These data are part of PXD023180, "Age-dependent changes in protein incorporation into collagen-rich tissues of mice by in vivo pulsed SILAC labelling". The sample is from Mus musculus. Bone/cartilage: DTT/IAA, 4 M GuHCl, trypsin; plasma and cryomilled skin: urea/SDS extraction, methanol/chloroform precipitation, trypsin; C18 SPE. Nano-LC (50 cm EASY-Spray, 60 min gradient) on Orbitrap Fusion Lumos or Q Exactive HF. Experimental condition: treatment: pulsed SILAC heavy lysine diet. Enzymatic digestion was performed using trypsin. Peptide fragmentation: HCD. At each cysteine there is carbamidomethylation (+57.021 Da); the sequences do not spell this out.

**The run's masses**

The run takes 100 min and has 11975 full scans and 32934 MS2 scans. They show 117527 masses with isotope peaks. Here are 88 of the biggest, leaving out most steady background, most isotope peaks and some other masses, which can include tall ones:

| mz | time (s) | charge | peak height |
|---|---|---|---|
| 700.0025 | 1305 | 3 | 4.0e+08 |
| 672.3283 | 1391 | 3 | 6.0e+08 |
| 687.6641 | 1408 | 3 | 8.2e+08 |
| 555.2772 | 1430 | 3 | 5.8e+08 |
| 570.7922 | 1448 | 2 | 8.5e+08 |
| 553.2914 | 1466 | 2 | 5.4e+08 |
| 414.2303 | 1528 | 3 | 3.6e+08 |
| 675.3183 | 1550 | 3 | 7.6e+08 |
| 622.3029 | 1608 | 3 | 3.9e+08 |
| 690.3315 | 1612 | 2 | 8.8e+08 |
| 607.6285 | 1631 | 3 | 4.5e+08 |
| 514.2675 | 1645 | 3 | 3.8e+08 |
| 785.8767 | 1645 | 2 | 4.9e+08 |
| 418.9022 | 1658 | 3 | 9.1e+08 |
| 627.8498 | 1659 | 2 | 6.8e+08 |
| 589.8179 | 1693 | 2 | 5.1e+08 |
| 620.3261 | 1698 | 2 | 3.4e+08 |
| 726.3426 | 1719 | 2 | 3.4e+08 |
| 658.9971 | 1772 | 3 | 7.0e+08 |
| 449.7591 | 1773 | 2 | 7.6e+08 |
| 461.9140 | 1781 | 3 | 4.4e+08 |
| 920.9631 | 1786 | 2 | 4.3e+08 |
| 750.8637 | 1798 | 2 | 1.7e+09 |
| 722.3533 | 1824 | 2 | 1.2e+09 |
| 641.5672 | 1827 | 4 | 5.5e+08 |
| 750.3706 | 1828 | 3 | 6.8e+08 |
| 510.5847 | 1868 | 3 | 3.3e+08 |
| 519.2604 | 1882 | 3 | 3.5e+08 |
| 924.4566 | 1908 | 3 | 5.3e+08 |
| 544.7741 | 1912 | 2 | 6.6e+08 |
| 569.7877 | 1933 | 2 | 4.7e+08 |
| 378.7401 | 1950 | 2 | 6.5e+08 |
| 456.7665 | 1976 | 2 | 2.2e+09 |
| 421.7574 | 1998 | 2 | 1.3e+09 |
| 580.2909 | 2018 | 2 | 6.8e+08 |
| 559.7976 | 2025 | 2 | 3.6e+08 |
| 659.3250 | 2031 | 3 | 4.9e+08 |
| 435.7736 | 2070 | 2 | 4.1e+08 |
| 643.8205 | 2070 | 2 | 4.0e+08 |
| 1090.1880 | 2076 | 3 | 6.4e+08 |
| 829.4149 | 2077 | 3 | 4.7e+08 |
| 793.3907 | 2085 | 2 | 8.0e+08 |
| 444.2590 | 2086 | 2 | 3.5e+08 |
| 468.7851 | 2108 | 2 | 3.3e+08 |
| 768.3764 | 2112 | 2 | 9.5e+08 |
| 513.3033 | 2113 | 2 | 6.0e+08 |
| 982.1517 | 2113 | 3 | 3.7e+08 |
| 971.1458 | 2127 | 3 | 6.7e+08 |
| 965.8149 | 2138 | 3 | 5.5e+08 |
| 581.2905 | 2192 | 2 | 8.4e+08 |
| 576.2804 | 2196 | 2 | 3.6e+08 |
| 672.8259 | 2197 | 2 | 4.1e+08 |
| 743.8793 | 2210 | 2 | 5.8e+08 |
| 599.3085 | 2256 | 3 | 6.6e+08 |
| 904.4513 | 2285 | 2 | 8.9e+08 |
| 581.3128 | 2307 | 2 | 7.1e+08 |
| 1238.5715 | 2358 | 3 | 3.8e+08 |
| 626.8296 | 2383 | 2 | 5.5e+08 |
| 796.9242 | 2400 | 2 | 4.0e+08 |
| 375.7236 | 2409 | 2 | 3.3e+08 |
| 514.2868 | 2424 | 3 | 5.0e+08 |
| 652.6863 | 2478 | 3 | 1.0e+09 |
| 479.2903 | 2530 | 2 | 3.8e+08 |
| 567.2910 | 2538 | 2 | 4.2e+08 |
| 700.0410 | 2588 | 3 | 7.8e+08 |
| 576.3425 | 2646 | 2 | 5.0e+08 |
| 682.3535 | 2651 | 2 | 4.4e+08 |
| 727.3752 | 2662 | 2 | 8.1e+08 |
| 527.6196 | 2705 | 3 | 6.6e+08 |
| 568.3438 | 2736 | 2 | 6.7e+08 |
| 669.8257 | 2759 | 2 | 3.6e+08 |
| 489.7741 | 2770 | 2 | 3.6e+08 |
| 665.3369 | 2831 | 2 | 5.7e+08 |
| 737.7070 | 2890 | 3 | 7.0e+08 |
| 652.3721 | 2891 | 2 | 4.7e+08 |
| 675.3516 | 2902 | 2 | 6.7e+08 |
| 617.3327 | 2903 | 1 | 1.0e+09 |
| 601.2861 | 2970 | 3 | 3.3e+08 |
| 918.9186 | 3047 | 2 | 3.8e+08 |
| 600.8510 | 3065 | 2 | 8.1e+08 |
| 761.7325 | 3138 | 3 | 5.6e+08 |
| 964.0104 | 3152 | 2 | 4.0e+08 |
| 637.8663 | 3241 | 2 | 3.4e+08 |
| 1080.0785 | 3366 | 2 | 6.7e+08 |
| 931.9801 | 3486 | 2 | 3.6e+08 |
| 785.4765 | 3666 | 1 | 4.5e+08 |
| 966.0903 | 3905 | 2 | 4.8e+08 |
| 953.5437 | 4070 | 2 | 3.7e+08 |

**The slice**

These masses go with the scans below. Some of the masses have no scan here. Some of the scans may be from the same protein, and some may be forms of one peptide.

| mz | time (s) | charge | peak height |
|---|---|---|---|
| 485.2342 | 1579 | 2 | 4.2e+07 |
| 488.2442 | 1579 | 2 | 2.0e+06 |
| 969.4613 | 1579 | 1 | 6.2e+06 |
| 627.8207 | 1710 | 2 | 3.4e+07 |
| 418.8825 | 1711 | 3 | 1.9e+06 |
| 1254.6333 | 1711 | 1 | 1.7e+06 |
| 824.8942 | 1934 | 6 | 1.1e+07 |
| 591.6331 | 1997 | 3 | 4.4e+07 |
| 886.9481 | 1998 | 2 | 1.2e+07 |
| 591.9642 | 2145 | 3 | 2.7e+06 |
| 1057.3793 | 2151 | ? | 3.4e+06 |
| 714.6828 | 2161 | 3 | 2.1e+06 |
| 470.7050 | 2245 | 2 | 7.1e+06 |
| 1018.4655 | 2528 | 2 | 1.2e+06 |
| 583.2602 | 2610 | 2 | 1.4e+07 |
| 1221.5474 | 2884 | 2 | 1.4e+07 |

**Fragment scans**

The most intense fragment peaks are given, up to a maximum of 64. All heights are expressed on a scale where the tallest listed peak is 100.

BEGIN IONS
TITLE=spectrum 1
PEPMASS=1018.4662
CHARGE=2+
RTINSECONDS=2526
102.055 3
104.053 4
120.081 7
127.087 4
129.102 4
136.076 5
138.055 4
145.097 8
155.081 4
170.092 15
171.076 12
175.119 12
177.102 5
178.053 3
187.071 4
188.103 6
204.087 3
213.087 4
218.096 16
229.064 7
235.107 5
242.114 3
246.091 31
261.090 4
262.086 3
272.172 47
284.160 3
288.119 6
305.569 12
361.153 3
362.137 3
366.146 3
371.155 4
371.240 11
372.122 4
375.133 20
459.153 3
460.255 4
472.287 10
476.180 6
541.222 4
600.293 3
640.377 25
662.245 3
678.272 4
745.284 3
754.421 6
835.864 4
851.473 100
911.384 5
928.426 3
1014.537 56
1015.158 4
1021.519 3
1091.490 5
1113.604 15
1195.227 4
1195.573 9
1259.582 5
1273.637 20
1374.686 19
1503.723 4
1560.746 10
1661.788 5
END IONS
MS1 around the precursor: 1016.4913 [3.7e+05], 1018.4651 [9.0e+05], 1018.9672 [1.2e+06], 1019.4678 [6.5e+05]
Putative peptide: NMETGETCVYPNPATVPR 0.99
Interpreted peaks: 102.055 = E immonium; 104.053 = M immonium; 136.076 = Y immonium; 175.119 = y1+; 187.071 = GE internal; 218.096 = a2+; 229.064 = b2-NH3+; 246.091 = b2+; 261.090 = ME internal; 262.086 = TC internal; 272.172 = y2+; 288.119 = ETG internal; 361.153 = TCV internal; 362.137 = MET internal; 371.240 = y3+; 375.133 = b3+; 459.153 = b4-NH3+; 472.287 = y4+; 476.180 = b4+; 640.377 = y6+; 662.245 = b6+; 745.284 = b7-H2O+; 754.421 = y7+; 851.473 = y8+; 1014.537 = y9+; 1113.604 = y10+; 1273.637 = y11+; 1374.686 = y12+; 1503.723 = y13+; 1560.746 = y14+; 1661.788 = y15+

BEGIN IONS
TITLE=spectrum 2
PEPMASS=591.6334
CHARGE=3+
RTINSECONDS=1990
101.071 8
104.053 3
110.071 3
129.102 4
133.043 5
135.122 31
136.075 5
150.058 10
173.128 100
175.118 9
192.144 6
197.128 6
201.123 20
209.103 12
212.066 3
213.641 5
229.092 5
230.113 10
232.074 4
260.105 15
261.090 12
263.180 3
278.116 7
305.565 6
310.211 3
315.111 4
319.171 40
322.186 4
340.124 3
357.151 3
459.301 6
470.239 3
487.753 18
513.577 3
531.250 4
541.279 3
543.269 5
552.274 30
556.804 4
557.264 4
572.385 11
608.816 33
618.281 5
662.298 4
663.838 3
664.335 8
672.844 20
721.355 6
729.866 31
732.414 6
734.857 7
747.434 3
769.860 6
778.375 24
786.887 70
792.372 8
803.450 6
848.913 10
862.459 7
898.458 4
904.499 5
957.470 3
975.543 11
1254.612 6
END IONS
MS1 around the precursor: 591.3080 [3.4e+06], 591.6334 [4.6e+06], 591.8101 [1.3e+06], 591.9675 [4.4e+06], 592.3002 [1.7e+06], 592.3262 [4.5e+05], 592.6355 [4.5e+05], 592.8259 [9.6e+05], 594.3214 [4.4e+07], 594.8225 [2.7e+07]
Putative peptide: SLNNQIESIRSPDGSR 0.99
Interpreted peaks: 101.071 = Q immonium; 173.128 = a2+; 175.118 = y1+; 201.123 = b2+; 229.092 = NN internal; 319.171 = y3+; 357.151 = NNQ internal; 487.753 = y9++; 531.250 = y5+; 543.269 = y10-H2O++; 552.274 = y10++; 557.264 = b5+; 608.816 = y11++; 618.281 = y6+; 663.838 = y12-H2O++; 664.335 = y12-NH3++; 672.844 = y12++; 721.355 = y13-NH3++; 729.866 = y13++; 778.375 = y14-NH3++; 786.887 = y14++; 957.470 = y9-NH3+

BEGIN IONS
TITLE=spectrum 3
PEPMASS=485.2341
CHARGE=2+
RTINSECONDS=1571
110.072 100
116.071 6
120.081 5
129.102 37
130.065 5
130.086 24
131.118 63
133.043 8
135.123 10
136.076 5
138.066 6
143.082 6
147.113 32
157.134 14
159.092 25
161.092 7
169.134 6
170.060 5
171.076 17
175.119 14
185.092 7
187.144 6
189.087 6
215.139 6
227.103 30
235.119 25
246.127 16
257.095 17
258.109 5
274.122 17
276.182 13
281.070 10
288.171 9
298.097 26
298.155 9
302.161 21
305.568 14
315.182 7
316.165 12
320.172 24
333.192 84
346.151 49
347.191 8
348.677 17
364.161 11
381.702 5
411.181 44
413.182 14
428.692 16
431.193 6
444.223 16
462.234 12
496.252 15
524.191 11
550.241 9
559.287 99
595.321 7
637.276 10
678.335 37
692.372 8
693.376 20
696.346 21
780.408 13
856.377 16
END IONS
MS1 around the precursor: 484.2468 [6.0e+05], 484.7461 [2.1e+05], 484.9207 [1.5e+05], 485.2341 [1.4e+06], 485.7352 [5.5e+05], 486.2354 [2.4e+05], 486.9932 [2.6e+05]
Putative peptide: LCHPEWK 0.99
Interpreted peaks: 110.072 = H immonium; 129.102 = y1-H2O+; 130.086 = y1-NH3+; 133.043 = C(cam) immonium; 147.113 = y1+; 159.092 = W immonium; 227.103 = PE internal; 235.119 = HP internal; 246.127 = a2+; 274.122 = b2+; 298.097 = CH internal; 315.182 = y2-H2O+; 316.165 = y2-NH3+; 333.192 = y2+; 346.151 = HPE-H2O internal; 348.677 = y5++; 364.161 = HPE internal; 411.181 = b3+; 413.182 = PEW internal; 428.692 = y6++; 444.223 = y3-H2O+; 462.234 = y3+; 524.191 = CHPE internal; 550.241 = HPEW internal; 559.287 = y4+; 637.276 = b5+; 678.335 = y5-H2O+; 696.346 = y5+; 856.377 = y6+

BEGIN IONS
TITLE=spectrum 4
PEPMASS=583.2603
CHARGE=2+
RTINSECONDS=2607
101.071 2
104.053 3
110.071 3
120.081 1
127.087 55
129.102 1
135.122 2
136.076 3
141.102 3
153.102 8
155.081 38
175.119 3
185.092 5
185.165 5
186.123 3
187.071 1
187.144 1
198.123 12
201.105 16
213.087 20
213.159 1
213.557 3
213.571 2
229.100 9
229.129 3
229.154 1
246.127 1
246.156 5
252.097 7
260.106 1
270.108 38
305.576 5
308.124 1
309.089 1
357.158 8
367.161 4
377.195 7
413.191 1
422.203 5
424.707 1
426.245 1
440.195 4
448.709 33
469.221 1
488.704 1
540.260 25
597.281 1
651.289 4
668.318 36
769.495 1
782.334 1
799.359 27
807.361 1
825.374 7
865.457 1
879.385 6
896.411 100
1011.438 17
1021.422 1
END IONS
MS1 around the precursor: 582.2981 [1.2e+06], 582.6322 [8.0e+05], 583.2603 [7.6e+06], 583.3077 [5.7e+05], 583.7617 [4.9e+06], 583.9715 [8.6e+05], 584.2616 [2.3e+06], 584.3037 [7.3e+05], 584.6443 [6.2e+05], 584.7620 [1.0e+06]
Putative peptide: GPDPMQYMRA 0.99
Interpreted peaks: 101.071 = Q immonium; 104.053 = M immonium; 127.087 = a2+; 136.076 = Y immonium; 155.081 = b2+; 185.092 = PD-CO internal; 201.105 = PM-CO internal; 213.087 = PD internal; 229.100 = PM internal; 229.129 = y2-NH3+; 246.156 = y2+; 252.097 = b3-H2O+; 260.106 = MQ internal; 270.108 = b3+; 357.158 = PMQ internal; 367.161 = b4+; 377.195 = y3+; 440.195 = y7-NH3++; 448.709 = y7++; 540.260 = y4+; 651.289 = y5-NH3+; 668.318 = y5+; 782.334 = y6-NH3+; 799.359 = y6+; 807.361 = PMQYMR internal; 879.385 = y7-NH3+; 896.411 = y7+; 1011.438 = y8+

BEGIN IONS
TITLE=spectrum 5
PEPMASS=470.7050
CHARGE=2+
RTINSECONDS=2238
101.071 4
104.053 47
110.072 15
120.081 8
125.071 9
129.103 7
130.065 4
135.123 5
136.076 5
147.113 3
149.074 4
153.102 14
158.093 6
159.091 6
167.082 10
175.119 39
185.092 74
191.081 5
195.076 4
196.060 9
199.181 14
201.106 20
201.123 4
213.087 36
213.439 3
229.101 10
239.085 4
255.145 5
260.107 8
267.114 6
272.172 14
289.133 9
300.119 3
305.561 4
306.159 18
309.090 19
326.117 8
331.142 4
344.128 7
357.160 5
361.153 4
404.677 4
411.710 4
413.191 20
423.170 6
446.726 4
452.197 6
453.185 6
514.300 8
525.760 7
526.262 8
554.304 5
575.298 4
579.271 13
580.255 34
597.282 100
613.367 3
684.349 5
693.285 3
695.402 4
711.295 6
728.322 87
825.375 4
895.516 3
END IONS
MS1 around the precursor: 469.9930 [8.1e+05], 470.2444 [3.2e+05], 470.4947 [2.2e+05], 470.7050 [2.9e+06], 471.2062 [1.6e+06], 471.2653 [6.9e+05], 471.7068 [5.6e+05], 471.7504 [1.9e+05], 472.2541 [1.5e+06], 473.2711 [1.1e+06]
Putative peptide: DPMQYMR 0.98
Interpreted peaks: 101.071 = Q immonium; 104.053 = M immonium; 136.076 = Y immonium; 158.093 = y1-NH3+; 175.119 = y1+; 185.092 = a2+; 195.076 = b2-H2O+; 201.106 = PM-CO internal; 213.087 = b2+; 229.101 = PM internal; 260.107 = MQ internal; 289.133 = y2-NH3+; 306.159 = y2+; 326.117 = b3-H2O+; 344.128 = b3+; 357.160 = PMQ internal; 404.677 = y6-NH3++; 413.191 = y6++; 423.170 = MQY internal; 452.197 = y3-NH3+; 579.271 = y4-H2O+; 580.255 = y4-NH3+; 597.282 = y4+; 711.295 = y5-NH3+; 728.322 = y5+; 825.375 = y6+

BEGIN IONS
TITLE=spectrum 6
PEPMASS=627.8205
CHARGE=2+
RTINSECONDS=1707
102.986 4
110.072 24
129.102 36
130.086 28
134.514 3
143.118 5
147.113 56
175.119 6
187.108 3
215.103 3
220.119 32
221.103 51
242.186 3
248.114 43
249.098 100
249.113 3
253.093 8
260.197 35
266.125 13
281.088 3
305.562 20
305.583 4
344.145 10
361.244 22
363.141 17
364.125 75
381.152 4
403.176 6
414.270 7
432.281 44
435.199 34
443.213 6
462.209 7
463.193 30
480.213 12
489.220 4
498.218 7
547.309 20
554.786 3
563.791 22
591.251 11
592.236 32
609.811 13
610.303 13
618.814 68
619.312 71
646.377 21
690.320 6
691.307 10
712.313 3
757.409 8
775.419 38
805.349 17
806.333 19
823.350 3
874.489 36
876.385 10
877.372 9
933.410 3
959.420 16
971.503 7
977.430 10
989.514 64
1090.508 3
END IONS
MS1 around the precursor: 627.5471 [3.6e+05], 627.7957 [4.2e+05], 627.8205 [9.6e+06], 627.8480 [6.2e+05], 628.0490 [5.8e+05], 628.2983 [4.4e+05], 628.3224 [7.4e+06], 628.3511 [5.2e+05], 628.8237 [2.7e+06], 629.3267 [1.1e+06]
Putative peptide: QHDVEVDATLK 0.99
Interpreted peaks: 110.072 = H immonium; 129.102 = y1-H2O+; 130.086 = y1-NH3+; 147.113 = y1+; 187.108 = DV-CO internal; 215.103 = DV internal; 242.186 = y2-H2O+; 248.114 = b2-H2O+; 249.098 = b2-NH3+; 253.093 = HD internal; 260.197 = y2+; 266.125 = b2+; 344.145 = DVE internal; 361.244 = y3+; 363.141 = b3-H2O+; 364.125 = b3-NH3+; 381.152 = b3+; 403.176 = b7-H2O++; 414.270 = y4-H2O+; 432.281 = y4+; 443.213 = DVEV internal; 462.209 = b4-H2O+; 463.193 = b4-NH3+; 489.220 = b9-H2O++; 547.309 = y5+; 554.786 = y10-H2O++; 563.791 = y10++; 591.251 = b5-H2O+; 592.236 = b5-NH3+; 618.814 = precursor-H2O++; 619.312 = precursor-NH3++; 646.377 = y6+; 690.320 = b6-H2O+; 691.307 = b6-NH3+; 757.409 = y7-H2O+; 775.419 = y7+; 805.349 = b7-H2O+; 806.333 = b7-NH3+; 823.350 = b7+; 874.489 = y8+; 876.385 = b8-H2O+; 877.372 = b8-NH3+; 971.503 = y9-H2O+; 977.430 = b9-H2O+; 989.514 = y9+; 1090.508 = b10-H2O+

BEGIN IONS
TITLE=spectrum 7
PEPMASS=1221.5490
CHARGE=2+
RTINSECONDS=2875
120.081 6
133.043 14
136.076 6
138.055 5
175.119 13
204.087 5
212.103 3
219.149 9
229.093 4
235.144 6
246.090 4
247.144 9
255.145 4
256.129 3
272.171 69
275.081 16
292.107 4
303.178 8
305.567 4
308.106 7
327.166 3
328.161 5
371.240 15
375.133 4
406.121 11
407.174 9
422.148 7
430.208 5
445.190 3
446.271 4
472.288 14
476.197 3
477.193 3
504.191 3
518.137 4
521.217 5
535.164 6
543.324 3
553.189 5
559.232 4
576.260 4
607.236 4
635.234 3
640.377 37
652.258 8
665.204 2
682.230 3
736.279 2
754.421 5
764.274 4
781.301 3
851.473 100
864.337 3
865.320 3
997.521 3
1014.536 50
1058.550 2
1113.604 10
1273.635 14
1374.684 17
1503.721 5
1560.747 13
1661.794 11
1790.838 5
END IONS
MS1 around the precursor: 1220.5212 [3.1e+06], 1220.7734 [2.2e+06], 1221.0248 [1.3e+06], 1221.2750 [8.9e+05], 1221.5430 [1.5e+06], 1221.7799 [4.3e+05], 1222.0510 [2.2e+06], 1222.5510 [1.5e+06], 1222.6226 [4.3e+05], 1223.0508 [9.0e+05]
Compared with scan 1, this peptide measures about 406.17 Da heavier. The peaks in common include scan 1's y8+, y9+, y10+, y11+, y12+, y13+, y14+ and y15+. Shifted by that mass: that scan's b2+ to 652.258 (b5+ here), b3+ to 781.301 (b6+ here).
Putative peptide: VFCNMETGETCVYPNPATVPR 0.99
Interpreted peaks: 120.081 = F immonium; 133.043 = C(cam) immonium; 136.076 = Y immonium; 175.119 = y1+; 212.103 = PN internal; 219.149 = a2+; 246.090 = NM internal; 247.144 = b2+; 255.145 = y2-NH3+; 272.171 = y2+; 275.081 = CN internal; 308.106 = FC internal; 371.240 = y3+; 375.133 = NME internal; 406.121 = CNM internal; 407.174 = b3+; 422.148 = FCN internal; 472.288 = y4+; 504.191 = b4-NH3+; 521.217 = b4+; 535.164 = CNME internal; 543.324 = y5+; 553.189 = FCNM internal; 635.234 = b5-NH3+; 640.377 = y6+; 652.258 = b5+; 754.421 = y7+; 764.274 = b6-NH3+; 781.301 = b6+; 851.473 = y8+; 864.337 = b7-H2O+; 865.320 = b7-NH3+; 1014.536 = y9+; 1113.604 = y10+; 1273.635 = y11+; 1374.684 = y12+; 1503.721 = y13+; 1560.747 = y14+; 1661.794 = y15+; 1790.838 = y16+

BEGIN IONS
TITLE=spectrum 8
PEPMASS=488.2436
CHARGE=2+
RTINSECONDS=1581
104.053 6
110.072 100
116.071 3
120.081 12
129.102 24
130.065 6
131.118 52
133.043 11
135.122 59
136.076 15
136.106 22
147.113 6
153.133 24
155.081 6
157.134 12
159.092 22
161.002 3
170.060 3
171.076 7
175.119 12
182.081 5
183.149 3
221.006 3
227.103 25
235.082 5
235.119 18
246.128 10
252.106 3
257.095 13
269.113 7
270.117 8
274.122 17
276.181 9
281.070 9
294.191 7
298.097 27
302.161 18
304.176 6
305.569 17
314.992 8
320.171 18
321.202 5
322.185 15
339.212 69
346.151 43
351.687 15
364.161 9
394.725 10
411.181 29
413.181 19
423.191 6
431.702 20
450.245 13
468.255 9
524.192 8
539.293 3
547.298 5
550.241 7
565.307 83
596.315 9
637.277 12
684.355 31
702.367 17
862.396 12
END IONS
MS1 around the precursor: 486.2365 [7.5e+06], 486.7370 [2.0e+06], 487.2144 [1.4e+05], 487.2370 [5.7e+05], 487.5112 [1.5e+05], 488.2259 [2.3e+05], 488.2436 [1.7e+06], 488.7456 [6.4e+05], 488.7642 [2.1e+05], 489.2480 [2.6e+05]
Relative to scan 3, the neutral mass is about 6.02 Da heavier. Shared peaks include scan 3's b2+, b3+ and b5+. Shifted by that mass: scan 3's y1+ to 153.133, y2+ to 339.212, y3+ to 468.255, y4+ to 565.307, y5+ to 702.367.
Putative peptide: LCHPEWK[+6.0201] 0.99
Interpreted peaks: 110.072 = H immonium; 133.043 = C(cam) immonium; 135.122 = y1-H2O+; 136.106 = y1-NH3+; 153.133 = y1+; 159.092 = W immonium; 227.103 = PE internal; 235.119 = HP internal; 246.128 = a2+; 274.122 = b2+; 298.097 = CH internal; 321.202 = y2-H2O+; 322.185 = y2-NH3+; 339.212 = y2+; 346.151 = HPE-H2O internal; 351.687 = y5++; 364.161 = HPE internal; 411.181 = b3+; 413.181 = PEW internal; 423.191 = y6-NH3++; 431.702 = y6++; 450.245 = y3-H2O+; 468.255 = y3+; 524.192 = CHPE internal; 547.298 = y4-H2O+; 550.241 = HPEW internal; 565.307 = y4+; 637.277 = b5+; 684.355 = y5-H2O+; 702.367 = y5+; 862.396 = y6+

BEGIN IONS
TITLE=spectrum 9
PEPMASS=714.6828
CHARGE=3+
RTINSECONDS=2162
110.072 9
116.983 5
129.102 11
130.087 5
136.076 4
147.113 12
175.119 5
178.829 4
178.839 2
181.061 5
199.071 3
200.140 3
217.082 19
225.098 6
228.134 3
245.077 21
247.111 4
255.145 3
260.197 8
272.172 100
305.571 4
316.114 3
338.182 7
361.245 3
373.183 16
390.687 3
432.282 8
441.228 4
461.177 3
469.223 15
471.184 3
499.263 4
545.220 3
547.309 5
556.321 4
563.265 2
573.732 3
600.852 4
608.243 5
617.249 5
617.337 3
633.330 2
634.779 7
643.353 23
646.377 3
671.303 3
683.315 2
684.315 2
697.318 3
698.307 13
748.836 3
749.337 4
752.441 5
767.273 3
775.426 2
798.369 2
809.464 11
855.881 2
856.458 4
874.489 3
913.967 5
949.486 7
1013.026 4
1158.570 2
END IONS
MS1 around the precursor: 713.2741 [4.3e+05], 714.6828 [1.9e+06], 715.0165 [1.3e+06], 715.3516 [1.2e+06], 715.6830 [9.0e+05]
Against scan 6, the neutral mass is about 887.40 Da heavier. The peaks in common include that scan's y1+, y2+, y3+, y4+, y5+, y6+, y7+ and y8+.
Putative peptide: DEADSTLRQHDVEVDATLK 0.99
Interpreted peaks: 110.072 = H immonium; 129.102 = y1-H2O+; 130.087 = y1-NH3+; 147.113 = y1+; 217.082 = a2+; 245.077 = b2+; 260.197 = y2+; 316.114 = b3+; 361.245 = y3+; 432.282 = y4+; 547.309 = y5+; 633.330 = y17+++; 634.779 = b11++; 646.377 = y6+; 684.315 = b12++; 748.836 = b13++; 749.337 = b13++ iso1; 775.426 = y7+; 798.369 = b14++; 855.881 = b15++; 856.458 = y15++; 874.489 = y8+; 913.967 = y16++; 949.486 = y17++

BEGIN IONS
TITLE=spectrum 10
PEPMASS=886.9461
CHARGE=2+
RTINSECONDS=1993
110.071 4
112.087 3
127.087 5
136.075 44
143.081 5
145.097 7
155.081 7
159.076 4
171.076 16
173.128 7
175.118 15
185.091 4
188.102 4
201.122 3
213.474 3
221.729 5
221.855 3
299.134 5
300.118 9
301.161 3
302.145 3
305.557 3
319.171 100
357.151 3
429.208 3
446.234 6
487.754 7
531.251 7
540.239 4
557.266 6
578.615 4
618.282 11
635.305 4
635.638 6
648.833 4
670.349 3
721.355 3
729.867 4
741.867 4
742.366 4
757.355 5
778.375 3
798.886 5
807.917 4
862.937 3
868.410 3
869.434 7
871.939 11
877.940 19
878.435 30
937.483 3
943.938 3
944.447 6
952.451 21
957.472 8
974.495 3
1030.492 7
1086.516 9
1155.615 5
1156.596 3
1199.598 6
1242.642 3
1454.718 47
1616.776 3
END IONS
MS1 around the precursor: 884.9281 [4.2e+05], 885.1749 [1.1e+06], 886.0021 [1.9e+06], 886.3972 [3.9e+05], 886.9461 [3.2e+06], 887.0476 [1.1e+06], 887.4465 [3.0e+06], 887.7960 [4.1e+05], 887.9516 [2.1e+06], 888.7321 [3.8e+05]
The same neutral mass as scan 2, at another charge and at about the same time. The peaks in common include scan 2's b2+, b5+, y1+, y3+, y5+, y6+, y9++ and y13++.
Putative peptide: SLNNQIESIRSPDGSR 0.99
Interpreted peaks: 112.087 = R-NH3 immonium; 173.128 = a2+; 175.118 = y1+; 185.091 = SP internal; 201.122 = b2+; 300.118 = SPD internal; 301.161 = y3-H2O+; 302.145 = y3-NH3+; 319.171 = y3+; 357.151 = NNQ internal; 429.208 = b4+; 487.754 = y9++; 531.251 = y5+; 540.239 = b5-NH3+; 557.266 = b5+; 618.282 = y6+; 670.349 = b6+; 721.355 = y13-NH3++; 729.867 = y13++; 757.355 = y7-NH3+; 778.375 = y14-NH3++; 868.410 = b8-H2O+; 877.940 = precursor-H2O++; 878.435 = precursor-NH3++; 957.472 = y9-NH3+; 974.495 = y9+; 1086.516 = y10-NH3+; 1155.615 = b10+; 1199.598 = y11-NH3+; 1242.642 = b11+; 1454.718 = b13+

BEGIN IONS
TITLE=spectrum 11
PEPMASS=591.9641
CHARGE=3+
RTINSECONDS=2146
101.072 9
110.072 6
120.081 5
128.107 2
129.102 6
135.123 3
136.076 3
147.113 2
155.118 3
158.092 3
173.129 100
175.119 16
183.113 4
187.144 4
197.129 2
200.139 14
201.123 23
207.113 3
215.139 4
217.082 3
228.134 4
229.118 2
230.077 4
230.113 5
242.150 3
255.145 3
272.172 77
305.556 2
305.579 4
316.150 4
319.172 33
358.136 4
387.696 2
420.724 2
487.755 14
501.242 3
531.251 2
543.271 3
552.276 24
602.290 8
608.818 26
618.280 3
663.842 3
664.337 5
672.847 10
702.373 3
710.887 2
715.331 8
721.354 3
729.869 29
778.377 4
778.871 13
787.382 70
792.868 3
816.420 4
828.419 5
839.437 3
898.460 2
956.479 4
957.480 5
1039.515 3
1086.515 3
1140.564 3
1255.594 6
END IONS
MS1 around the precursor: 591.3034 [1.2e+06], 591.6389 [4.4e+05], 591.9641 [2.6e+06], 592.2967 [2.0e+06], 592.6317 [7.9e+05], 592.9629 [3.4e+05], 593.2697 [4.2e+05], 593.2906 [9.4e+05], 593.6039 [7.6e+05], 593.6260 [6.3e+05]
Against scan 2, the neutral mass is about 0.99 Da heavier. Shared peaks include scan 2's y3+, y5+, y6+, y9++, y10++, y11++, y12++ and y13++. Moved by the same mass, divided by the ion's charge: scan 2's y14++ to 787.382.
Putative peptide: SLN[+0.9840]NQIESIRSPDGSR 0.99
Interpreted peaks: 101.072 = Q immonium; 158.092 = y1-NH3+; 173.129 = a2+; 175.119 = y1+; 183.113 = b2-H2O+; 201.123 = b2+; 217.082 = ES internal; 229.118 = LN[+0.9840] internal; 230.077 = N[+0.9840]N internal; 242.150 = QI internal; 316.150 = b3+; 319.172 = y3+; 358.136 = N[+0.9840]NQ internal; 387.696 = y7++; 487.755 = y9++; 531.251 = y5+; 543.271 = y10-H2O++; 552.276 = y10++; 608.818 = y11++; 618.280 = y6+; 663.842 = y12-H2O++; 664.337 = y12-NH3++; 672.847 = y12++; 721.354 = y13-NH3++; 729.869 = y13++; 778.377 = y14-H2O++; 778.871 = y14-NH3++; 787.382 = y14++; 957.480 = y9-NH3+; 1086.515 = y10-NH3+

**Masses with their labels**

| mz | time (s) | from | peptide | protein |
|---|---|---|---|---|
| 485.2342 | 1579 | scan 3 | LCHPEWK | Col2a1 |
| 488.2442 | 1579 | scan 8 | LCHPEWK[+6.0201] | Col2a1 |
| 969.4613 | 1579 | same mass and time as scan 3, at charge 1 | LCHPEWK | Col2a1 |
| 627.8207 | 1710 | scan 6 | QHDVEVDATLK | Col2a1 |
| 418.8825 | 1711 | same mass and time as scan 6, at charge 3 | QHDVEVDATLK | Col2a1 |
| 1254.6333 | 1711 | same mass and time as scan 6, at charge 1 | QHDVEVDATLK | Col2a1 |
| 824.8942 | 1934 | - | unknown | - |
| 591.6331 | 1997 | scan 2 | SLNNQIESIRSPDGSR | Col2a1 |
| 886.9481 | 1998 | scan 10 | SLNNQIESIRSPDGSR | Col2a1 |
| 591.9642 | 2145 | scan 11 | SLN[+0.9840]NQIESIRSPDGSR | Col2a1 |
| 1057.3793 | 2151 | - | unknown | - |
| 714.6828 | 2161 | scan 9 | DEADSTLRQHDVEVDATLK | Col2a1 |
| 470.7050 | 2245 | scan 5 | DPMQYMR | Col2a1 |
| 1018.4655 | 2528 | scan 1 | NMETGETCVYPNPATVPR | Col2a1 |
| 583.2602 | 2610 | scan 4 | GPDPMQYMRA | Col2a1 |
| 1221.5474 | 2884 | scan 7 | VFCNMETGETCVYPNPATVPR | Col2a1 |

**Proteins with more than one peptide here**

- Scans 1, 2, 3, 4, 5, 6, 7, 8, 9, 10 and 11: 8 peptides of Collagen alpha-1(II) chain (Col2a1, P28481). These scans cover residues 1232-1276, 1288-1294 and 1313-1333 of its 1487 residues.